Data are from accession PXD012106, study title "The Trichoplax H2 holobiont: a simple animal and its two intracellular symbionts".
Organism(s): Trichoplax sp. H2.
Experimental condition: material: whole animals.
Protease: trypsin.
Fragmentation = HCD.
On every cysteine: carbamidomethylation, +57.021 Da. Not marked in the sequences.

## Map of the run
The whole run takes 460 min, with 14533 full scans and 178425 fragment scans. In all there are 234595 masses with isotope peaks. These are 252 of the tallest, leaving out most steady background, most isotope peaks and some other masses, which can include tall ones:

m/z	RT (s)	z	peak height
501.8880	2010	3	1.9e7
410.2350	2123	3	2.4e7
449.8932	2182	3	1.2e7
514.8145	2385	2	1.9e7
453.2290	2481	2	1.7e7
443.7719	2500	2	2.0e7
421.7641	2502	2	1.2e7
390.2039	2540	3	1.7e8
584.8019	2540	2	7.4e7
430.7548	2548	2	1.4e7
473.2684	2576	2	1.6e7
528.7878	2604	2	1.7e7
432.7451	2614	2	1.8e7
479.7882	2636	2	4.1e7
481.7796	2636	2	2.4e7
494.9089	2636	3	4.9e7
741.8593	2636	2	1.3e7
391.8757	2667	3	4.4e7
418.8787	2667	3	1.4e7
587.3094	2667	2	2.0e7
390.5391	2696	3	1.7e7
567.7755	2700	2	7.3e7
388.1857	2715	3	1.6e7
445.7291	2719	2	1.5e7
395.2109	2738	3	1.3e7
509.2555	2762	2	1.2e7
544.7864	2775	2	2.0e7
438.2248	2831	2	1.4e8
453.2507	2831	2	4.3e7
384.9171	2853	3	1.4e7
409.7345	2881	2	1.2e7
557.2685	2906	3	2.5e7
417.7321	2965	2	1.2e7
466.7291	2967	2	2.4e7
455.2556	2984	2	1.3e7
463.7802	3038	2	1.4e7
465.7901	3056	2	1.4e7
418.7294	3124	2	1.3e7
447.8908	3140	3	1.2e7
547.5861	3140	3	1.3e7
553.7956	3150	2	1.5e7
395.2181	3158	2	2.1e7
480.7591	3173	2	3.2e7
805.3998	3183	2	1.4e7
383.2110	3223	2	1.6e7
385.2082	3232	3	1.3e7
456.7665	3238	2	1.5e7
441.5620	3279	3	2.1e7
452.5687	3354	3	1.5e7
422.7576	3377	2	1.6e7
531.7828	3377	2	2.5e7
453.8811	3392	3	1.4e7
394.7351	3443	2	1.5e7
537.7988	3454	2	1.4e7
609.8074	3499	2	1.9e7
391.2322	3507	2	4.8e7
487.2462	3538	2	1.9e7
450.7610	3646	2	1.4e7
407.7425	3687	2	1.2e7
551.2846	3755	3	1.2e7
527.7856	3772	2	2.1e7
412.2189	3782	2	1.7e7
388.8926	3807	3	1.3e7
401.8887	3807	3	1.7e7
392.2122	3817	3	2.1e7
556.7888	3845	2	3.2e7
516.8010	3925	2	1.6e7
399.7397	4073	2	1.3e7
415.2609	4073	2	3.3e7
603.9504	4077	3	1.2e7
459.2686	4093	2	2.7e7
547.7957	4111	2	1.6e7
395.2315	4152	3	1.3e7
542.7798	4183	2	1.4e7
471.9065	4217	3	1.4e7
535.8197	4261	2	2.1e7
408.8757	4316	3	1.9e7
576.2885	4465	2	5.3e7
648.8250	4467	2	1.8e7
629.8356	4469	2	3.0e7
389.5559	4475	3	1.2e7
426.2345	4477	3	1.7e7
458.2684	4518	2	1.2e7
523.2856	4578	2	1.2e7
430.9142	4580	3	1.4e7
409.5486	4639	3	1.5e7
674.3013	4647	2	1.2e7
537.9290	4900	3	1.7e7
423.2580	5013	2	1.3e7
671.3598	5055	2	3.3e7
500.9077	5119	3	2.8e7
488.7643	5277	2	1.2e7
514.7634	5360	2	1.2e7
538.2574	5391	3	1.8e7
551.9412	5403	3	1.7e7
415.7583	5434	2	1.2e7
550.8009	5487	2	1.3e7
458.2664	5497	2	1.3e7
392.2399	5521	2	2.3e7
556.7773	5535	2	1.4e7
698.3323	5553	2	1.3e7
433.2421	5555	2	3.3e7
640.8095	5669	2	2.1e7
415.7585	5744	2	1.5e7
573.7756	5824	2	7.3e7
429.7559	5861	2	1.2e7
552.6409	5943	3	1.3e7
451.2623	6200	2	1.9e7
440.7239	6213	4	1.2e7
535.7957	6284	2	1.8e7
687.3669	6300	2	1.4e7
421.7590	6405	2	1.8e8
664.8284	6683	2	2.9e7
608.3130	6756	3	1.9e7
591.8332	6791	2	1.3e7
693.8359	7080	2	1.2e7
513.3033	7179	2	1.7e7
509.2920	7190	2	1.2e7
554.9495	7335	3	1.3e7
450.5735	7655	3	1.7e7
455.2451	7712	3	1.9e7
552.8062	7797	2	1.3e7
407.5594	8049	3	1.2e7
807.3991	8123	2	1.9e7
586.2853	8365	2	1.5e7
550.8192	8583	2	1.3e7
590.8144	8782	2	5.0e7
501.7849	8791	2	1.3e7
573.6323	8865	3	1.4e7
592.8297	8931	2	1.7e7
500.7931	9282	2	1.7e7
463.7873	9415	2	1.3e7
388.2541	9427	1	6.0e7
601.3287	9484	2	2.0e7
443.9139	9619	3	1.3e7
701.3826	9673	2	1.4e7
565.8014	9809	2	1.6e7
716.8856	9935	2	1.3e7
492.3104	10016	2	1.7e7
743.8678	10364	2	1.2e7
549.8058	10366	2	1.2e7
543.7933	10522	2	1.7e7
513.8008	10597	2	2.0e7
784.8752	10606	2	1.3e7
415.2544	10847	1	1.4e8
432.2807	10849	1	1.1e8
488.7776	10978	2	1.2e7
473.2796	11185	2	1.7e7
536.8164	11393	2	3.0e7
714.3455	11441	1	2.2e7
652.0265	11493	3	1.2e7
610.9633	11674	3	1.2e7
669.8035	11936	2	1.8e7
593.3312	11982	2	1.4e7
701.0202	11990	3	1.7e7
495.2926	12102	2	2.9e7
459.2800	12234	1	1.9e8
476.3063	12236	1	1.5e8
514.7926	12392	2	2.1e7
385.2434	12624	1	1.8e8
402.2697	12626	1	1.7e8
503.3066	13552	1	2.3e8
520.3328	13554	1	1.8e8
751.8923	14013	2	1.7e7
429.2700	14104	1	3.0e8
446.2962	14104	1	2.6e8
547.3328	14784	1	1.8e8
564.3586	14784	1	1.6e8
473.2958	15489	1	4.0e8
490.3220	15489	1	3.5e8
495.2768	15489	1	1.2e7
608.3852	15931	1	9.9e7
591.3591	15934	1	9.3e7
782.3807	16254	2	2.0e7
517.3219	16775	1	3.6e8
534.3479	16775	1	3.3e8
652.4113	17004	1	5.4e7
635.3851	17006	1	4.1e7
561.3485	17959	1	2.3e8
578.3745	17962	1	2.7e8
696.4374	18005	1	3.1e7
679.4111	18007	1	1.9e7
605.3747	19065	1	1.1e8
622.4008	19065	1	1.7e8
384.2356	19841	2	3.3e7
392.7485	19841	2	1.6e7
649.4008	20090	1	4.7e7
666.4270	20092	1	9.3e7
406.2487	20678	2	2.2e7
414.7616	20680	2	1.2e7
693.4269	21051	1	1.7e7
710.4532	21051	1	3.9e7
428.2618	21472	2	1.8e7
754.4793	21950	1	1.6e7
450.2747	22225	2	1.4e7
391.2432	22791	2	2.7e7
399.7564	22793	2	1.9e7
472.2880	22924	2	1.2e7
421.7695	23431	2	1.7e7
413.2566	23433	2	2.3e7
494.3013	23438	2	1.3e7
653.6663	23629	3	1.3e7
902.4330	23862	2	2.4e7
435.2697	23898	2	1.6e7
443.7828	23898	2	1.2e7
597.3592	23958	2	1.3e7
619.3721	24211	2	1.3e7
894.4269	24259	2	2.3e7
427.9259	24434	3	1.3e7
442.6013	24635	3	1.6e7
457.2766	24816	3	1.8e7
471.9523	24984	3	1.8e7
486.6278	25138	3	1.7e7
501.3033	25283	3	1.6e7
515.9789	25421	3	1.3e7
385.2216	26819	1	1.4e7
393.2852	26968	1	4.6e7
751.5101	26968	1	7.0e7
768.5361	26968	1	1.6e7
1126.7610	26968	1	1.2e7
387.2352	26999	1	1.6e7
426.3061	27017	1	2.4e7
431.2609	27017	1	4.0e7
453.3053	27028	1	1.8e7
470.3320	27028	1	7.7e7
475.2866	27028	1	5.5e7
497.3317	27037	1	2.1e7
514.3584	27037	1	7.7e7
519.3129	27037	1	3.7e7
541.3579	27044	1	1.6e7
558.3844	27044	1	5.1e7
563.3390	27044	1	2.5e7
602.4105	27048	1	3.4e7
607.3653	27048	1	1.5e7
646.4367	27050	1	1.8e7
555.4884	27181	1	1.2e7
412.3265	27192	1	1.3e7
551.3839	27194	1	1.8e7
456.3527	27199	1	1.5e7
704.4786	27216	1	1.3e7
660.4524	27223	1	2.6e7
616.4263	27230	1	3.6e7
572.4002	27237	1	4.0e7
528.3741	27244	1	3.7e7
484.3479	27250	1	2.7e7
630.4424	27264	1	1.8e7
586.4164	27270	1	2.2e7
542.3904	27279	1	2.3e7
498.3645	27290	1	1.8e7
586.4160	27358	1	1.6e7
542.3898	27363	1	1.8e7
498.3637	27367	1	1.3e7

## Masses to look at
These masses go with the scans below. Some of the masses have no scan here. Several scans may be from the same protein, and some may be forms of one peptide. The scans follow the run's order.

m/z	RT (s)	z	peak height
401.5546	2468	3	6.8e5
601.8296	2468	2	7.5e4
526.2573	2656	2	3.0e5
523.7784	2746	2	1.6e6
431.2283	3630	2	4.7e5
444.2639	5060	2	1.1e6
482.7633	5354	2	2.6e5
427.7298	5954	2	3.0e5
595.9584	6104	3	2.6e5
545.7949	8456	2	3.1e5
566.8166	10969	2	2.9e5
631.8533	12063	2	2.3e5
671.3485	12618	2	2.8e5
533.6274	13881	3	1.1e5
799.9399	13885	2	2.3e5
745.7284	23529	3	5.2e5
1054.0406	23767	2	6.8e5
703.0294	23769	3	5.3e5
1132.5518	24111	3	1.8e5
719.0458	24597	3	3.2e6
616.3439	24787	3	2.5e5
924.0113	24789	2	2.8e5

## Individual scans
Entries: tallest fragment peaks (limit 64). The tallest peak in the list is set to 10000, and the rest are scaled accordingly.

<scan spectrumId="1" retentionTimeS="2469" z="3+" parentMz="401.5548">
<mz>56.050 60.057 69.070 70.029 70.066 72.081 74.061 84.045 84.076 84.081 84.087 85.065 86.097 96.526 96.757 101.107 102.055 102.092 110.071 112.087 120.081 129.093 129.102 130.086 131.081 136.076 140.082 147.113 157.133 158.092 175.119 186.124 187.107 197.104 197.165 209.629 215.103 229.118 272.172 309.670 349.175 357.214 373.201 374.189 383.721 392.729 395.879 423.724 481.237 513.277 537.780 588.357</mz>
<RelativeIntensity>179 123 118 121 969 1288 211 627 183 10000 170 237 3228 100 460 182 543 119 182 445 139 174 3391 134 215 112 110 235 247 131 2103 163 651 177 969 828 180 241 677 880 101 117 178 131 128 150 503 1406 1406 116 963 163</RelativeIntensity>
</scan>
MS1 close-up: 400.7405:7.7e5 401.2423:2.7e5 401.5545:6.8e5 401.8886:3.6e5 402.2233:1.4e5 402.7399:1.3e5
Best hit: KIDVEAESRR
P(correct): 99%
Alternatives: none in contention
Fragment annotation:
- imm(V), 72.081
- imm(E-H2O), 84.045
- imm(K-NH3), 84.081
- imm(L/I), 86.097
- a1, 101.107
- imm(E), 102.055
- imm(R-NH3), 112.087
- y1-NH3, 158.092
- y1, 175.119
- y3 2+, 209.629
- y5 2+, 309.670
- b3, 357.214
- y6 2+, 374.189
- precursor-NH3 3+, 395.879
- y7 2+, 423.724
- y8 2+, 481.237
- y9 2+, 537.780

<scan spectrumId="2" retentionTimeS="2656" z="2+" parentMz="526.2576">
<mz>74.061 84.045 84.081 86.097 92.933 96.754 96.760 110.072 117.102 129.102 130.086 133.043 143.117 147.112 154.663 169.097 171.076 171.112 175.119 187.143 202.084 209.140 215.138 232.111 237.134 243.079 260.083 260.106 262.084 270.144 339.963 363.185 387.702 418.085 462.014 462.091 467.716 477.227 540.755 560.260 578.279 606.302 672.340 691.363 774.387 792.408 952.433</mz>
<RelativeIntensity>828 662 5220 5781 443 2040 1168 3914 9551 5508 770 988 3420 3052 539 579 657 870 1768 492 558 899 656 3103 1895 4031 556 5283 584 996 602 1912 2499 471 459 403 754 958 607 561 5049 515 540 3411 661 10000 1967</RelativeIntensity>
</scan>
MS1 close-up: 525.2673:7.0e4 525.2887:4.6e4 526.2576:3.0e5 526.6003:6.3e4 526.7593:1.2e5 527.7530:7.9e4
Best hit: VCTITNSEK
P(correct): 99%
Alternatives: none in contention
Fragment annotation:
- imm(T), 74.061
- imm(E-H2O), 84.045
- imm(K-NH3), 84.081
- imm(L/I), 86.097
- y1-H2O, 129.102
- y1-NH3, 130.086
- imm(C(cam)), 133.043
- y1, 147.112
- internal TI-CO, 187.143
- internal NS, 202.084
- internal TI, 215.138
- a2, 232.111
- b2, 260.106
- internal CT, 262.084
- y3, 363.185
- y7-H2O 2+, 387.702
- y8-H2O 2+, 467.716
- y4, 477.227
- y5-H2O, 560.260
- y5, 578.279
- y6, 691.363
- y7-H2O, 774.387
- y7, 792.408
- y8, 952.433

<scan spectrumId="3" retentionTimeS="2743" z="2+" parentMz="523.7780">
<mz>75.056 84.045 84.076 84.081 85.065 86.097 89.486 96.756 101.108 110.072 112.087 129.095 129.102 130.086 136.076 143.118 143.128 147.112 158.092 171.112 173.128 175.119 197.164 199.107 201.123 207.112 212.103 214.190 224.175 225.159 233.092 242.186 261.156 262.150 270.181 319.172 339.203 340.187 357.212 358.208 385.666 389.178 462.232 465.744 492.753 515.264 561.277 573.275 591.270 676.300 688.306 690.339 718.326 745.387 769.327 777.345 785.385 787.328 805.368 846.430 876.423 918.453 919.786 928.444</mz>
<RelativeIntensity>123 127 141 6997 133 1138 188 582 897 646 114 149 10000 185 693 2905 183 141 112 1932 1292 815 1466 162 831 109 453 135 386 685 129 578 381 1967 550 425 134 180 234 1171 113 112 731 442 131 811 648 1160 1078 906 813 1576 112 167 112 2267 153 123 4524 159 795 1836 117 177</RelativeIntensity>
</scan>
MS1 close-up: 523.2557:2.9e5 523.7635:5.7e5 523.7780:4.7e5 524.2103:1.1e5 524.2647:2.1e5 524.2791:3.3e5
Best hit: KIDVEAESR
P(correct): 99%
Alternatives: none in contention
Fragment annotation:
- imm(E-H2O), 84.045
- imm(K-NH3), 84.081
- imm(L/I), 86.097
- a1, 101.108
- imm(R-NH3), 112.087
- y1-NH3, 158.092
- y1, 175.119
- a2, 214.190
- b2-H2O, 224.175
- b2-NH3, 225.159
- b2, 242.186
- y2, 262.150
- b3-H2O, 339.203
- b3-NH3, 340.187
- b3, 357.212
- y4, 462.232
- precursor-NH3 2+, 515.264
- y5, 591.270
- y6, 690.339
- y7, 805.368
- y8, 918.453
Further peaks fit a co-eluting peptide: GIVTDNQGSR [z=2] - b2 171.112, b3 270.181, y3 319.172, y5 561.277, y6 676.300, y7 777.345

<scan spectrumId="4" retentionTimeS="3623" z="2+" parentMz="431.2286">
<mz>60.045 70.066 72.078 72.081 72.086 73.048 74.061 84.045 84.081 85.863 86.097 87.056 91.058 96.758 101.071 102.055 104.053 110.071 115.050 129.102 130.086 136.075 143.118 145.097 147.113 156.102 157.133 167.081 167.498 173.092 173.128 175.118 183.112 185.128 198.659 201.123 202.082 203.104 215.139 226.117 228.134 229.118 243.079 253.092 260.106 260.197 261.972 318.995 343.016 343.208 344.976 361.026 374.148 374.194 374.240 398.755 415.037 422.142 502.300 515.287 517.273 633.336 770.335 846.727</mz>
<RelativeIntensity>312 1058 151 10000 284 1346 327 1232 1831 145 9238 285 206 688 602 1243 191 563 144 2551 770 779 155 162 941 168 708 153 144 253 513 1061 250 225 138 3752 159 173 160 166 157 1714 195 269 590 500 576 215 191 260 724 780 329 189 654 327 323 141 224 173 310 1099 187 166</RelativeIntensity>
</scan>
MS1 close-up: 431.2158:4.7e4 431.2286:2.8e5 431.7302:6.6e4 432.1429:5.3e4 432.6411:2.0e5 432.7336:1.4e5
Best hit: VEMQNLK
P(correct): 98%
Alternatives: none in contention
Fragment annotation:
- imm(V), 72.081
- imm(E-H2O), 84.045
- imm(K-NH3), 84.081
- imm(L/I), 86.097
- imm(N), 87.056
- imm(Q), 101.071
- imm(E), 102.055
- imm(M), 104.053
- y1-H2O, 129.102
- y1-NH3, 130.086
- y1, 147.113
- a2, 201.123
- internal NL, 228.134
- b2, 229.118
- internal MQ, 260.106
- y2, 260.197
- internal MQN, 374.148
- y3, 374.240
- y4, 502.300
- y5, 633.336

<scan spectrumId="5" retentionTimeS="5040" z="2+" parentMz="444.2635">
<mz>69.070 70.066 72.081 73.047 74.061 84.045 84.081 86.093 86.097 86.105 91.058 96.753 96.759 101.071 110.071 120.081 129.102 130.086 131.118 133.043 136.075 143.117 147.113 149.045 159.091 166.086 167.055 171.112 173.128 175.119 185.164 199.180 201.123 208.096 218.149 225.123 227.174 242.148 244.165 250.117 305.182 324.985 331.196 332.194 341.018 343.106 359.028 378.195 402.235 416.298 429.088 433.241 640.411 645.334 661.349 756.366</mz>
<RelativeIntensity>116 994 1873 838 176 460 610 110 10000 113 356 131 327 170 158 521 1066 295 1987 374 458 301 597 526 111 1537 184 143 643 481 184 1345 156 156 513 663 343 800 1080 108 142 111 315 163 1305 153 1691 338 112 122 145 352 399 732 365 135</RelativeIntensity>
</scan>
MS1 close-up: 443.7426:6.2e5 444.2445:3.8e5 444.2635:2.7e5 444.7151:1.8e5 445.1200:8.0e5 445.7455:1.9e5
Best hit: LLDITNAK
P(correct): 98%
Alternatives: none in contention
Fragment annotation:
- imm(T), 74.061
- imm(K-NH3), 84.081
- imm(L/I), 86.097
- y1-H2O, 129.102
- y1-NH3, 130.086
- y1, 147.113
- a2, 199.180
- y2-NH3, 201.123
- y2, 218.149
- b2, 227.174
- y3, 332.194
- y4, 433.241
- y6, 661.349

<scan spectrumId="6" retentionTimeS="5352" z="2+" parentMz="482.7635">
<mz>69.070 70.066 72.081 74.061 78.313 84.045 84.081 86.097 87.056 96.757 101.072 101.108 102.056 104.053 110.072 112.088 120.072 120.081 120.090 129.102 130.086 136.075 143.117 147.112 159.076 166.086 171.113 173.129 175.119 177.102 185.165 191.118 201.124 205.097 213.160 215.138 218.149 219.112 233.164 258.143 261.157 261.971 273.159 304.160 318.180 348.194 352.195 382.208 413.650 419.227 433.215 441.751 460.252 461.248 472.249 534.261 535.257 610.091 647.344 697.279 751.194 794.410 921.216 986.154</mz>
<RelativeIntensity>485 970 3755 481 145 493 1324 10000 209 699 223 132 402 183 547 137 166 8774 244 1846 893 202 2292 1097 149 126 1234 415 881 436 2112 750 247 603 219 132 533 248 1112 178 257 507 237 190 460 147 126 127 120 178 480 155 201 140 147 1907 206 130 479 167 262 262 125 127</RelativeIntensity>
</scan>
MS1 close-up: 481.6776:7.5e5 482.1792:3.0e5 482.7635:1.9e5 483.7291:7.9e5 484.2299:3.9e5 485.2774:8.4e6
Best hit: AVFITGSNR
P(correct): 95%
Alternatives: none in contention
Fragment annotation:
- imm(V), 72.081
- imm(T), 74.061
- imm(L/I), 86.097
- imm(N), 87.056
- imm(R-NH3), 112.088
- imm(F), 120.081
- a2, 143.117
- internal TG, 159.076
- b2, 171.113
- y1, 175.119
- internal IT, 215.138
- internal FI-CO, 233.164
- internal FI, 261.157
- b3, 318.180
- internal FITG, 419.227
- y4, 433.215
- y5, 534.261
- y6, 647.344
- y7, 794.410

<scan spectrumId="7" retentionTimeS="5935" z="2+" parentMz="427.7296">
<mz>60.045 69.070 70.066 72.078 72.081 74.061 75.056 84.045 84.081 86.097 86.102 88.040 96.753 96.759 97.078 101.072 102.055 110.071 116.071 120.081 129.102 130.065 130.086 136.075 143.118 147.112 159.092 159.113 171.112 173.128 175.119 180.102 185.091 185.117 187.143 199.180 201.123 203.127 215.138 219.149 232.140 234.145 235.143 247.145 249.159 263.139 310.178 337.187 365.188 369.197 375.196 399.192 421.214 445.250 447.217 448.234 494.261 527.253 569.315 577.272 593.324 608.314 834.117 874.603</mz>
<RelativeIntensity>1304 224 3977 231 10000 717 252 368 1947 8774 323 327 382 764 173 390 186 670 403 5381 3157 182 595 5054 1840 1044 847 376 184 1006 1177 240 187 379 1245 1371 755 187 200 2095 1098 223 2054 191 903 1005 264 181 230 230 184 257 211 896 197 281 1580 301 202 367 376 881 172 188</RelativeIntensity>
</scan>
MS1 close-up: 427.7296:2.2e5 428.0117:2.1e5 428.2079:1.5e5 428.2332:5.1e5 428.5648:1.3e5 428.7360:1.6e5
Best hit: VFYNVGR
P(correct): 85%
Alternatives: none in contention
Fragment annotation:
- imm(V), 72.081
- imm(F), 120.081
- imm(Y), 136.075
- y1, 175.119
- a2, 219.149
- y2, 232.140
- b2, 247.145
- y4, 445.250
- y5, 608.314

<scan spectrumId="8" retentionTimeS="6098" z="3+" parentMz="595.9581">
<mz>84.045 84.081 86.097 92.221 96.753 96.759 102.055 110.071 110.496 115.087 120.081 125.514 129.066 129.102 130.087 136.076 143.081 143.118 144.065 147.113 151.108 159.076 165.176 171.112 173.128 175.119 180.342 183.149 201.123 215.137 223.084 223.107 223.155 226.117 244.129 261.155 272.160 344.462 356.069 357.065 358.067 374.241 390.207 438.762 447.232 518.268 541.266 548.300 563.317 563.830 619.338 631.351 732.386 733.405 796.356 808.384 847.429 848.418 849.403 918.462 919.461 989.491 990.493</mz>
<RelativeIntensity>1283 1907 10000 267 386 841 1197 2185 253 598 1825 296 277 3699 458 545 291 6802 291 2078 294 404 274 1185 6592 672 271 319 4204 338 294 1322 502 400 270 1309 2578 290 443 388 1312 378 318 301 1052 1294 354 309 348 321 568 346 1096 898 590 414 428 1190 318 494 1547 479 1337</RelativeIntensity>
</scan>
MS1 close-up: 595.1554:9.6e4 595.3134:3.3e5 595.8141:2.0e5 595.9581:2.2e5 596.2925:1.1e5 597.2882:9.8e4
Best hit: GLDASHSQIEEASSINK
P(correct): 90%
Alternatives: none in contention
Fragment annotation:
- imm(E-H2O), 84.045
- imm(K-NH3), 84.081
- imm(L/I), 86.097
- imm(E), 102.055
- imm(H), 110.071
- y1-H2O, 129.102
- y1-NH3, 130.087
- a2, 143.118
- y1, 147.113
- b2, 171.112
- y2-NH3, 244.129
- y2, 261.155
- y3, 374.241
- y5, 548.300
- y6, 619.338
- b8, 796.356
- y15 2+, 808.384
- y9, 990.493
Further peaks fit a co-eluting peptide: SLAADTIASNAR [z=2] - y1 175.119, b2 201.123, b3 272.160, y4 447.232, y5 518.268, y6 631.351, y8 847.429, y9 918.462, y10 989.491

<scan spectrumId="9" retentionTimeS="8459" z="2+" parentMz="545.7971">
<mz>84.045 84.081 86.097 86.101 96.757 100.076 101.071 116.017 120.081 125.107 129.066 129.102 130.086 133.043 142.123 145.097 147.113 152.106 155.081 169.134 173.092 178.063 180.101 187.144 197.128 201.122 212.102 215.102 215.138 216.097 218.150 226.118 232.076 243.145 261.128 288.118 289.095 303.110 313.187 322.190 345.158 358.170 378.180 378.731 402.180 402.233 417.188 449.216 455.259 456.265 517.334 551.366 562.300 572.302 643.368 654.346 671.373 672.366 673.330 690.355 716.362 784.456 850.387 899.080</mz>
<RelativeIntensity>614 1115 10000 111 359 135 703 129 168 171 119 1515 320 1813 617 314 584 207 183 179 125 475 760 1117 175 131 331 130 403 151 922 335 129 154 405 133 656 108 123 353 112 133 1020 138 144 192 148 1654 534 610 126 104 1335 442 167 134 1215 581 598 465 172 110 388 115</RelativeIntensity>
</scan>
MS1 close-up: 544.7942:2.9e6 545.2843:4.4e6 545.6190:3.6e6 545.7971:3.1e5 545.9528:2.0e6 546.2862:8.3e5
Best hit: QLRCILCK
P(correct): 35%
Alternatives: none in contention
Fragment annotation:
- imm(Q-NH3), 84.045
- imm(K-NH3), 84.081
- imm(L/I), 86.097
- a1, 101.071
- y1-H2O, 129.102
- y1-NH3, 130.086
- imm(C(cam)), 133.043
- y1, 147.113
- a5, 643.368
- b5-NH3, 654.346
- b5, 671.373
- b6, 784.456
Further peaks fit a co-eluting peptide: LTNKDVICQIACAK [z=3] - b2 215.138, y2 218.150, y3 378.180, y4 449.216, y5 562.300, b5 572.302, y7 850.387

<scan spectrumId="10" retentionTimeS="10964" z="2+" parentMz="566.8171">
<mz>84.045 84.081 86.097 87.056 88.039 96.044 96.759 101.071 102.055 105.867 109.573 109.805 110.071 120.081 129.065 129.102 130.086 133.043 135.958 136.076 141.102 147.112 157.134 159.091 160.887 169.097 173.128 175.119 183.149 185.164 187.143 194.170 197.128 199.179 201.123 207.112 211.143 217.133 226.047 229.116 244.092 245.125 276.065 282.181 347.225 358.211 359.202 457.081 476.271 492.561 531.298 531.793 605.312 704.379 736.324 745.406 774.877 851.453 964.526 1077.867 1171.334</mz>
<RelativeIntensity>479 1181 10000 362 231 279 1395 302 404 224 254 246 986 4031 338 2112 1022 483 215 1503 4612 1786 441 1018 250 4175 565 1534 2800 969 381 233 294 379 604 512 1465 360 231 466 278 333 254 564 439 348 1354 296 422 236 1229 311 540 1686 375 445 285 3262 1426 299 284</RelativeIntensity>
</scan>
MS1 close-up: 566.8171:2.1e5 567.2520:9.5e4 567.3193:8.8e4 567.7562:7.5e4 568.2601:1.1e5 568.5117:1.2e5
Best hit: APLFVEESIK
P(correct): 99%
Alternatives: none in contention
Fragment annotation:
- imm(E-H2O), 84.045
- imm(K-NH3), 84.081
- imm(L/I), 86.097
- imm(E), 102.055
- imm(F), 120.081
- y1-H2O, 129.102
- y1-NH3, 130.086
- a2, 141.102
- y1, 147.112
- b2, 169.097
- internal SI-CO, 173.128
- internal PL-CO, 183.149
- internal SI, 201.123
- internal PL, 211.143
- internal VE, 229.116
- b3, 282.181
- y3, 347.225
- internal PLF, 358.211
- y4, 476.271
- y9 2+, 531.298
- y5, 605.312
- y6, 704.379
- y7, 851.453
- y8, 964.526

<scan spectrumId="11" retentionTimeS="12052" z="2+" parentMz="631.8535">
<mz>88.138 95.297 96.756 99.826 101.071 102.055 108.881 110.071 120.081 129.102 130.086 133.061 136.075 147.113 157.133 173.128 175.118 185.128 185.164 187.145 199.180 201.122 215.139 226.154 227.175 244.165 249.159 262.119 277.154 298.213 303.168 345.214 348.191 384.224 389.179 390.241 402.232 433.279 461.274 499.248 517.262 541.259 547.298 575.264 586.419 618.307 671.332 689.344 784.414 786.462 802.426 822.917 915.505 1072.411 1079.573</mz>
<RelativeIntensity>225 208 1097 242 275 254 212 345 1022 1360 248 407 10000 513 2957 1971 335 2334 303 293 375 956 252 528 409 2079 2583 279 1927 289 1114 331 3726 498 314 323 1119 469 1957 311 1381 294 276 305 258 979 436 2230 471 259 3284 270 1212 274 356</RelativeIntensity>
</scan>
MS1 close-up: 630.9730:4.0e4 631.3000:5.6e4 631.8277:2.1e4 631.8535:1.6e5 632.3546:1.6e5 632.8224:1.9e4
Best hit: YIALLANEVEK
P(correct): 99%
Alternatives: none in contention
Fragment annotation:
- imm(E), 102.055
- y1-H2O, 129.102
- y1-NH3, 130.086
- imm(Y), 136.075
- y1, 147.113
- internal IA-CO, 157.133
- internal IA, 185.128
- internal LL-CO, 199.180
- internal LL, 227.175
- a2, 249.159
- b2, 277.154
- internal IAL, 298.213
- b3, 348.191
- a4, 433.279
- b4, 461.274
- y5, 618.307
- y6-H2O, 671.332
- y6, 689.344
- y7-H2O, 784.414
- y7, 802.426
- y8, 915.505

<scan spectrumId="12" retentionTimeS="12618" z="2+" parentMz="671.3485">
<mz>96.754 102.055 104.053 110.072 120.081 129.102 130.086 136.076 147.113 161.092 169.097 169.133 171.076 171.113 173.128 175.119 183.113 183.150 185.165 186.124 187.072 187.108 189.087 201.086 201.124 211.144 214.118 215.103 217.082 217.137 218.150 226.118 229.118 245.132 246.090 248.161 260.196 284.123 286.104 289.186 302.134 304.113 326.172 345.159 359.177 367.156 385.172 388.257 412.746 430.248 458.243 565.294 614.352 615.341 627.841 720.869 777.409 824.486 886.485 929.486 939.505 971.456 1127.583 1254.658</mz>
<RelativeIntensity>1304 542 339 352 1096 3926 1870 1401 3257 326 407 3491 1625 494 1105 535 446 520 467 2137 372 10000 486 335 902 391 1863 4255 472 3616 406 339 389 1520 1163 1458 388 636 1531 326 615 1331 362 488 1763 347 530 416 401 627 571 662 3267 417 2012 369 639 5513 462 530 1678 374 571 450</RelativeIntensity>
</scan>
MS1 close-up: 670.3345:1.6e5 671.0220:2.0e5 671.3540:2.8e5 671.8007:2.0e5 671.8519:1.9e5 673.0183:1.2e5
Best hit: DVSTDPLPELGAK
P(correct): 99%
Alternatives: none in contention
Fragment annotation:
- imm(E), 102.055
- y1-H2O, 129.102
- y1-NH3, 130.086
- y1, 147.113
- internal ST-CO, 161.092
- internal ST-H2O, 171.076
- internal LG, 171.113
- internal PL-CO, 183.150
- a2, 187.108
- internal ST, 189.087
- y2-NH3, 201.124
- internal PL, 211.144
- b2, 215.103
- internal TD, 217.082
- y2, 218.150
- b3-H2O, 284.123
- internal STD-H2O, 286.104
- b3, 302.134
- internal STD, 304.113
- internal DPL, 326.172
- b4-H2O, 385.172
- y4, 388.257
- y8 2+, 412.746
- y6, 614.352
- y8, 824.486
- y9, 939.505
- y11, 1127.583

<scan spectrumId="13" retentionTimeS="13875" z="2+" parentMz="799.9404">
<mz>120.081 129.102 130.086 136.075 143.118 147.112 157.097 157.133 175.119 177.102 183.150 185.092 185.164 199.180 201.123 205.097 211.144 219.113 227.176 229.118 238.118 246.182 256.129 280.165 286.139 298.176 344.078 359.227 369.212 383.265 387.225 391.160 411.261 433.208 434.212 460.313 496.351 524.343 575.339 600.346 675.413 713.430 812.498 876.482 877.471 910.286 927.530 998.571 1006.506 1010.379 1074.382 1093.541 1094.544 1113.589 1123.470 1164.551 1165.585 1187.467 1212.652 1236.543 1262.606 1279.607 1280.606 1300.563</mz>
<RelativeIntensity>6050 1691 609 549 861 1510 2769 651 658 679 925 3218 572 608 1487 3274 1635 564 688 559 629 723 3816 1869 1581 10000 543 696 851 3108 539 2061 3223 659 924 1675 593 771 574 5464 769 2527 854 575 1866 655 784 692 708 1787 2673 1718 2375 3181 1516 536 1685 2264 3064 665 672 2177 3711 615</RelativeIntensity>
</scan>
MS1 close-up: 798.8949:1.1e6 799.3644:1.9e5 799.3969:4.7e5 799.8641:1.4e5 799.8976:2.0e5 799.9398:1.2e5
Best hit: VSSIVDADVLPVTQR
P(correct): 99%
Alternatives: none in contention
Fragment annotation:
- y1, 175.119
- b3-H2O, 256.129
- internal VDA, 286.139
- a4, 359.227
- b4-H2O, 369.212
- b4, 387.225
- y5, 600.346
- y6, 713.430
- y7, 812.498
- y8, 927.530
- y9, 998.571
- y10, 1113.589
- y11, 1212.652
Further peaks fit a co-eluting peptide: SPLIIFQDCDM(ox)DK [z=2] - y1 147.112, b2 185.092, b3 298.176, b4 411.261, b5 524.343, y8 1074.382, y9 1187.467, y10 1300.563

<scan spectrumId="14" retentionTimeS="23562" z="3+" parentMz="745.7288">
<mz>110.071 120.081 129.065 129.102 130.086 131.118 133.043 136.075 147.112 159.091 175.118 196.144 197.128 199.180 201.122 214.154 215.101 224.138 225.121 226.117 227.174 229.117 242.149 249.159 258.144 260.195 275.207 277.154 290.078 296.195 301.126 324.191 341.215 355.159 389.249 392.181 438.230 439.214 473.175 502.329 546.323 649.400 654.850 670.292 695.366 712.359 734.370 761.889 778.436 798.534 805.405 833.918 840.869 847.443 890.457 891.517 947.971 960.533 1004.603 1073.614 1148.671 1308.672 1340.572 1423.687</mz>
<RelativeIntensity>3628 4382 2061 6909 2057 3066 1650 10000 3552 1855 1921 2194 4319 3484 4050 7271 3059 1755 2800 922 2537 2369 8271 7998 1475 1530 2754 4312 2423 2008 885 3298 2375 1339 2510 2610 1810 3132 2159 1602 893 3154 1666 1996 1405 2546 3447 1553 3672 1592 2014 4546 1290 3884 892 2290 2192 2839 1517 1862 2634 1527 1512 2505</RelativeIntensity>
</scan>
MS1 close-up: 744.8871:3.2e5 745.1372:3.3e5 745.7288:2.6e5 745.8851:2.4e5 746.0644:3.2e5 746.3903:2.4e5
Best hit: QLVDLGSVDCGSLLEFLNKK
P(correct): 99%
Alternatives: none in contention
Fragment annotation:
- imm(F), 120.081
- y1-H2O, 129.102
- y1-NH3, 130.086
- imm(C(cam)), 133.043
- y1, 147.112
- internal LL-CO, 199.180
- internal SL, 201.122
- a2, 214.154
- internal VD, 215.101
- b2-H2O, 224.138
- b2-NH3, 225.121
- internal LL, 227.174
- internal DL, 229.117
- b2, 242.149
- internal LGS, 258.144
- y2, 275.207
- b3-NH3, 324.191
- b3, 341.215
- y3, 389.249
- b4-H2O, 438.230
- b4-NH3, 439.214
- y4, 502.329
- y9 2+, 546.323
- y5, 649.400
- y11 2+, 654.850
- b7-H2O, 695.366
- y12 2+, 712.359
- y13 2+, 761.889
- y6, 778.436
- y14 2+, 805.405
- y15 2+, 833.918
- y16 2+, 890.457
- y7, 891.517
- y17 2+, 947.971
- y8, 1004.603
- y9-H2O, 1073.614
- y10, 1148.671
- y11, 1308.672
- y12, 1423.687

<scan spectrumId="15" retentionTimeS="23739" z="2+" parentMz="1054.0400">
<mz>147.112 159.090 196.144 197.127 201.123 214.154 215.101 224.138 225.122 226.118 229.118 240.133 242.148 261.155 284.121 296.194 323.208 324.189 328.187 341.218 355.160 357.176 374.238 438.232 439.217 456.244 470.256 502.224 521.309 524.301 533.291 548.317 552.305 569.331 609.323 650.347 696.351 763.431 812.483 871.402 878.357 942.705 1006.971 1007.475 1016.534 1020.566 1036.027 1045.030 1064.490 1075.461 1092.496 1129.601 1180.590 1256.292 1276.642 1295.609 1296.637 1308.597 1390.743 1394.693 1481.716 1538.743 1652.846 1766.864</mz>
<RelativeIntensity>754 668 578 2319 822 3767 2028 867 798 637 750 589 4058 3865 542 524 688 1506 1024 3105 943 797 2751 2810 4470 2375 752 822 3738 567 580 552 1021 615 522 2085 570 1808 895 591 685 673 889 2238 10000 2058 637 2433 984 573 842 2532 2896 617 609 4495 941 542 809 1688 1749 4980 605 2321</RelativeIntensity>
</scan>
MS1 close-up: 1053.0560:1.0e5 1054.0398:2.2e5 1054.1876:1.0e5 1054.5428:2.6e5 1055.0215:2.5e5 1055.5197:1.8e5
Compared with scan 14, this peptide measures about 128.10 Da lighter. The peaks in common include scan 14's b2, b3 and y1. Moved by the same mass: that scan's y3 to 261.155 (y2 here), y4 to 374.238 (y3 here), y5 to 521.309 (y4 here), y6 to 650.347 (y5 here), y7 to 763.431 (y6 here).
Best hit: QLVDLGSVDCGSLLEFLNK
P(correct): 99%
Alternatives: none in contention
Fragment annotation:
- y1, 147.112
- internal SL, 201.123
- a2, 214.154
- internal VD, 215.101
- b2-H2O, 224.138
- b2-NH3, 225.122
- internal DL, 229.118
- b2, 242.148
- y2, 261.155
- b3-H2O, 323.208
- b3-NH3, 324.189
- internal LVD, 328.187
- b3, 341.218
- y3, 374.238
- b4-H2O, 438.232
- b4-NH3, 439.217
- b4, 456.244
- y4, 521.309
- b5-NH3, 552.305
- b5, 569.331
- b6-NH3, 609.323
- y5, 650.347
- b7-NH3, 696.351
- y6, 763.431
- y9, 1020.566
- precursor-H2O 2+, 1045.030
- y10, 1180.590
- y11, 1295.609
- y12, 1394.693
- y13, 1481.716
- y14, 1538.743
- y16, 1766.864

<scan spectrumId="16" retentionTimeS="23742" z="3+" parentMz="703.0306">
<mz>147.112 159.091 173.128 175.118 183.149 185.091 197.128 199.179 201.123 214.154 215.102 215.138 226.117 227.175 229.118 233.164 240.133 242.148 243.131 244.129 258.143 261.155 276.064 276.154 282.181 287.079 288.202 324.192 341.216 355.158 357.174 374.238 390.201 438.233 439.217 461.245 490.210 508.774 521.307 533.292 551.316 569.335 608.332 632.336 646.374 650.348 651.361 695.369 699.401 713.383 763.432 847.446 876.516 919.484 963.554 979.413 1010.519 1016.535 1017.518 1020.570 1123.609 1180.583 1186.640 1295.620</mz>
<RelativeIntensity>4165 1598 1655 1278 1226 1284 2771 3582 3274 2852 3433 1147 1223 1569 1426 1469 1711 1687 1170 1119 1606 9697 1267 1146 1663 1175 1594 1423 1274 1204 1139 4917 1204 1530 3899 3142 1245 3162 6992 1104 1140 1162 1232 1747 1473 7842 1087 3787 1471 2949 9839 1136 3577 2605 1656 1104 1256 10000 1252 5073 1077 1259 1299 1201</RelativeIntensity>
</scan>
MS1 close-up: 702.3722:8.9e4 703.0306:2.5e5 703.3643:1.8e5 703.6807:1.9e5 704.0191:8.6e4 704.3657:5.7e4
The same neutral mass as scan 15, in a different charge state and at about the same time. Shared peaks include that scan's y1, y2, y3, y4, y5, y6, y9 and y11.
Best hit: QLVDLGSVDCGSLLEFLNK
P(correct): 99%
Alternatives: none in contention
Fragment annotation:
- y1, 147.112
- internal SL-CO, 173.128
- internal LL-CO, 199.179
- internal SL, 201.123
- a2, 214.154
- internal VD, 215.102
- internal LE-CO, 215.138
- internal LL, 227.175
- internal DL, 229.118
- internal LGS-H2O, 240.133
- b2, 242.148
- internal LE, 243.131
- y2-NH3, 244.129
- internal LGS, 258.143
- y2, 261.155
- internal DC, 276.064
- b3-NH3, 324.192
- b3, 341.216
- y3, 374.238
- internal LEF, 390.201
- b4-H2O, 438.233
- b4-NH3, 439.217
- y4, 521.307
- b5-H2O, 551.316
- b6-H2O, 608.332
- y5-H2O, 632.336
- y5, 650.348
- b7-H2O, 695.369
- b7, 713.383
- y6, 763.432
- y7, 876.516
- y8, 963.554
- y9, 1020.570
- y11, 1295.620

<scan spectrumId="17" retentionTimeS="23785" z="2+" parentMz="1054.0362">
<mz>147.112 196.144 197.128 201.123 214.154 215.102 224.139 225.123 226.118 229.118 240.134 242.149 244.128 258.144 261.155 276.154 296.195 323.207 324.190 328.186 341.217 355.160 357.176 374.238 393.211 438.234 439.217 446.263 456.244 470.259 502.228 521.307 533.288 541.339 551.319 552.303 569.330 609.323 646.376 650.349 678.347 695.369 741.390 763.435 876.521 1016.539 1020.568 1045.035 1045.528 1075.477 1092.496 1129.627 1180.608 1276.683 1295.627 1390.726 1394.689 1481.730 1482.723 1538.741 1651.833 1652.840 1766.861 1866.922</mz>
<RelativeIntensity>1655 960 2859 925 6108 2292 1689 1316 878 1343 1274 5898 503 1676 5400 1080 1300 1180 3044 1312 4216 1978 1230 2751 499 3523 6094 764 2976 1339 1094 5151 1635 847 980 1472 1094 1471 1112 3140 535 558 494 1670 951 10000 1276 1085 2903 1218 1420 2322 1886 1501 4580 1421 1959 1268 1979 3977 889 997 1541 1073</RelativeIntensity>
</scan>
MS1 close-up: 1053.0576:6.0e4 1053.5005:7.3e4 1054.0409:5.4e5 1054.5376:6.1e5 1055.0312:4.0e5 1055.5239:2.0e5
The same precursor as scan 15. The peaks in common include scan 15's y6, y9, y10, y11, y12, y13, y14 and y16.
Best hit: QLVDLGSVDCGSLLEFLNK
P(correct): 99%
Alternatives: none in contention
Fragment annotation:
- y1, 147.112
- internal SL, 201.123
- a2, 214.154
- internal VD, 215.102
- b2-H2O, 224.139
- b2-NH3, 225.123
- internal DL, 229.118
- internal LGS-H2O, 240.134
- b2, 242.149
- y2-NH3, 244.128
- internal LGS, 258.144
- y2, 261.155
- b3-H2O, 323.207
- b3-NH3, 324.190
- internal LVD, 328.186
- b3, 341.217
- y3, 374.238
- b4-H2O, 438.234
- b4-NH3, 439.217
- b4, 456.244
- y4, 521.307
- b5-H2O, 551.319
- b5-NH3, 552.303
- b5, 569.330
- b6-NH3, 609.323
- y5, 650.349
- b7-H2O, 695.369
- y6, 763.435
- y7, 876.521
- y9, 1020.568
- precursor-H2O 2+, 1045.035
- precursor-NH3 2+, 1045.528
- y10, 1180.608
- y11, 1295.627
- y12, 1394.689
- y13, 1481.730
- y13 isotope, 1482.723
- y14, 1538.741
- y15, 1651.833
- y15 isotope, 1652.840
- y16, 1766.861

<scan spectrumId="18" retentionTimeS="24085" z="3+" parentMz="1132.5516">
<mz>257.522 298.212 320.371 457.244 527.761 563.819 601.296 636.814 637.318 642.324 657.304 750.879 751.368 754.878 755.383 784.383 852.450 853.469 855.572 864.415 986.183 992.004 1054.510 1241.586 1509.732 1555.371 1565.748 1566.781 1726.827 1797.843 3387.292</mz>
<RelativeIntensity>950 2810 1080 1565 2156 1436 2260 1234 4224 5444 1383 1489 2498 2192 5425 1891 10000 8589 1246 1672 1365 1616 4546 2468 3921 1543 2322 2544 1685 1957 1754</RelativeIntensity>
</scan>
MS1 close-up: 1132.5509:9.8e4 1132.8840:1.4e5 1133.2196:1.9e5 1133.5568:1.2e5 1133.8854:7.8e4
Best hit: QRVEESPLDFAIDVACGPGLCTQPLGQYFK
P(correct): 90%
Alternatives: none in contention
Fragment annotation:
- y3, 457.244
- b9 2+, 527.761
- b10 2+, 601.296
- b11 2+, 636.814
- b5, 642.324
- internal PGLCTQ, 657.304
- b13 2+, 750.879
- y13 2+, 754.878
- y7, 852.450
- b9, 1054.510
- y10, 1241.586
- y14, 1565.748

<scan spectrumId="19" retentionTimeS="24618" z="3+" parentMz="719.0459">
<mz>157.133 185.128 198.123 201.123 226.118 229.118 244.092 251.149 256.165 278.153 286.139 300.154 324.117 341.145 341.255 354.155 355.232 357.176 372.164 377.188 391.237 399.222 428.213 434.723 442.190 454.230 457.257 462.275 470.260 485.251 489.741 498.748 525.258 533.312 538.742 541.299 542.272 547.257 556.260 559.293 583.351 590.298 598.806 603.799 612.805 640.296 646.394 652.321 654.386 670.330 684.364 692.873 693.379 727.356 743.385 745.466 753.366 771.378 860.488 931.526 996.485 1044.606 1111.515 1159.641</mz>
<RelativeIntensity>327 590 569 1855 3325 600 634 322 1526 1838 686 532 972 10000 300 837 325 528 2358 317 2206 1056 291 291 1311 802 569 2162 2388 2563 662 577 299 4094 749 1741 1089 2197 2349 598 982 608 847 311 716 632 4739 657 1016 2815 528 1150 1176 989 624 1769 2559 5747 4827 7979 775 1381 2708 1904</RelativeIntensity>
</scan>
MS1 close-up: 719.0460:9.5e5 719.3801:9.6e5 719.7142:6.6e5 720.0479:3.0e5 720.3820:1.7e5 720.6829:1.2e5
Best hit: FSHLGQTPQDIADVIAALMK
P(correct): 75%
Alternatives: none in contention
Fragment annotation:
- internal IA-CO, 157.133
- internal IA, 185.128
- internal PQ-CO, 198.123
- internal DI-CO, 201.123
- internal PQ, 226.118
- internal DI, 229.118
- internal QD, 244.092
- internal HL, 251.149
- internal IAA, 256.165
- y2, 278.153
- internal ADV, 286.139
- internal DIA, 300.154
- internal PQD, 341.145
- b3-H2O, 354.155
- internal VIAA, 355.232
- internal QDI, 357.176
- b3, 372.164
- b7-H2O 2+, 377.188
- y3, 391.237
- internal IADV, 399.222
- internal QDIA, 428.213
- b8 2+, 434.723
- internal TPQD, 442.190
- internal PQDI, 454.230
- y9-H2O 2+, 457.257
- y4, 462.275
- b4, 485.251
- b9-H2O 2+, 489.741
- b9 2+, 498.748
- y5, 533.312
- b5, 542.272
- b10-H2O 2+, 547.257
- b10 2+, 556.260
- b11-H2O 2+, 603.799
- b11 2+, 612.805
- internal PQDIAD, 640.296
- y6, 646.394
- b6-H2O, 652.321
- b6, 670.330
- y13-NH3 2+, 684.364
- y13 2+, 692.873
- y13 2+ isotope, 693.379
- a7, 743.385
- y7, 745.466
- b7-H2O, 753.366
- b7, 771.378
- y8, 860.488
- y9, 931.526
- b9, 996.485
- y10, 1044.606
- b10, 1111.515
- y11, 1159.641

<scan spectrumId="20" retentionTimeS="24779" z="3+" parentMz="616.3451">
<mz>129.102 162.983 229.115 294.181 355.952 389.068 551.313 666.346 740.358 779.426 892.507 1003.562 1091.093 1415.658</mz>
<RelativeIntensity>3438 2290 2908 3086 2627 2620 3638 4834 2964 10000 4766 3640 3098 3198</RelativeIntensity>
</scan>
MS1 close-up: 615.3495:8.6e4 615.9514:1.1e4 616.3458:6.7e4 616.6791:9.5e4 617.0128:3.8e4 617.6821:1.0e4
Best hit: VESVDLALQILDGSLFK
P(correct): 90%
Alternatives: none in contention
Fragment annotation:
- y1-H2O, 129.102
- b2, 229.115
- y2, 294.181
- y5, 551.313
- y6, 666.346
- y7, 779.426
- y8, 892.507
- y9-NH3, 1003.562

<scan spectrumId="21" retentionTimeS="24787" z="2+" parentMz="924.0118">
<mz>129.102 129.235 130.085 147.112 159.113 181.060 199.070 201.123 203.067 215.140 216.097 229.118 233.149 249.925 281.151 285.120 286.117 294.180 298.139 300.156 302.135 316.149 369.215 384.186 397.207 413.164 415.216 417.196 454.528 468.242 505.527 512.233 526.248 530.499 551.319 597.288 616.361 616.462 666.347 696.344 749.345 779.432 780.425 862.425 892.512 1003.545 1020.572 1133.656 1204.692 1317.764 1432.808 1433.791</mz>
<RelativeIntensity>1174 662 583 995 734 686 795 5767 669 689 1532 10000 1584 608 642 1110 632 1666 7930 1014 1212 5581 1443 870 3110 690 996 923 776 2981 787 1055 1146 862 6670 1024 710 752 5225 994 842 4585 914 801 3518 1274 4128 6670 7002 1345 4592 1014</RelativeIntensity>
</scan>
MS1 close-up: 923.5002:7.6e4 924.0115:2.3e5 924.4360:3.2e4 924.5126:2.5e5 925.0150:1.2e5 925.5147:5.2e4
The same neutral mass as scan 20, in a different charge state and at about the same time. The peaks in common include that scan's b2, y2, y5, y6, y7 and y8.
Best hit: VESVDLALQILDGSLFK
P(correct): 99%
Alternatives: none in contention
Fragment annotation:
- y1-H2O, 129.102
- y1-NH3, 130.085
- y1, 147.112
- a2, 201.123
- b2, 229.118
- y2, 294.180
- b3-H2O, 298.139
- internal DLA, 300.156
- internal SVD, 302.135
- b3, 316.149
- b4-H2O, 397.207
- b4, 415.216
- b5-H2O, 512.233
- y5, 551.319
- y6, 666.347
- y7, 779.432
- y8, 892.512
- y9-NH3, 1003.545
- y9, 1020.572
- y10, 1133.656
- y11, 1204.692
- y12, 1317.764
- y13, 1432.808

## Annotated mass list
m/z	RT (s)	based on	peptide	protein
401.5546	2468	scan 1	KIDVEAESRR	Myb-like domain-containing protein (B3RK55)
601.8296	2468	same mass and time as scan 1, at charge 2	KIDVEAESRR	Myb-like domain-containing protein (B3RK55)
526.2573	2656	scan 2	VCTITNSEK	Methyltransferase type 11 domain-containing protein (B3SAR5)
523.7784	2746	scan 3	KIDVEAESR	Myb-like domain-containing protein (B3RK55)
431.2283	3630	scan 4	VEMQNLK	Myb-like domain-containing protein (B3RK55)
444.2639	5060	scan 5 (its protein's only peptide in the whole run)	LLDITNAK	SMP-LTD domain-containing protein (B3RQ21) (rests on one peptide)
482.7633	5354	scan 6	AVFITGSNR	Uncharacterized protein (B3SAN0)
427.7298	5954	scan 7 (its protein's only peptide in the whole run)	VFYNVGR	18 kDa Sin3-associated polypeptide (B3RYA5) (rests on one peptide)
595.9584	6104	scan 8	GLDASHSQIEEASSINK	Methyltransferase type 11 domain-containing protein (B3SAR5)
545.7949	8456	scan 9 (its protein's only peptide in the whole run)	QLRCILCK (only a guess)	Uncharacterized protein (B3SAW3), if the peptide is right (rests on one peptide)
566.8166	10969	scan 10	APLFVEESIK	Uncharacterized protein (B3SAN0)
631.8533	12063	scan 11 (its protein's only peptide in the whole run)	YIALLANEVEK	Uncharacterized protein (B3S3Q3) (rests on one peptide)
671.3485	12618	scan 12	DVSTDPLPELGAK	Methyltransferase type 11 domain-containing protein (B3SAR5)
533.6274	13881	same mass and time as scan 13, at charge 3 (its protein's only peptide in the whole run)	VSSIVDADVLPVTQR	Uncharacterized protein (B3RJG6) (rests on one peptide)
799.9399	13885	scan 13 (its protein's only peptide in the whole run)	VSSIVDADVLPVTQR	Uncharacterized protein (B3RJG6) (rests on one peptide)
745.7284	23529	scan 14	QLVDLGSVDCGSLLEFLNKK	Myb-like domain-containing protein (B3RK55)
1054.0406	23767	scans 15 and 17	QLVDLGSVDCGSLLEFLNK	Myb-like domain-containing protein (B3RK55)
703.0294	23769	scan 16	QLVDLGSVDCGSLLEFLNK	Myb-like domain-containing protein (B3RK55)
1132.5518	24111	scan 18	QRVEESPLDFAIDVACGPGLCTQPLGQYFK	Methyltransferase type 11 domain-containing protein (B3SAR5)
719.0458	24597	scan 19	FSHLGQTPQDIADVIAALMK (uncertain)	-
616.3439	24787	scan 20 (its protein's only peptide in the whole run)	VESVDLALQILDGSLFK	17S U2 SnRNP complex component HTATSF1 (B3RY41) (rests on one peptide)
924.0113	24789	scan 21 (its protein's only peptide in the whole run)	VESVDLALQILDGSLFK	17S U2 SnRNP complex component HTATSF1 (B3RY41) (rests on one peptide)

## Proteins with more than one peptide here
- Scans 1, 3, 4, 14, 15, 16 and 17: 5 peptides of Myb-like domain-containing protein (TRIADDRAFT_51630, B3RK55, Trichoplax adhaerens). These scans cover residues 167-202 of its 243 residues.
- Scans 2, 8, 12 and 18: 4 peptides of Methyltransferase type 11 domain-containing protein (TRIADDRAFT_61353, B3SAR5, Trichoplax adhaerens). These scans cover residues 38-67, 71-87, 147-155 and 225-237 of its 265 residues.
- Scans 6 and 10: 2 peptides of Uncharacterized protein (TRIADDRAFT_61317, B3SAN0, Trichoplax adhaerens). These scans cover residues 6-14 and 214-223 of its 250 residues.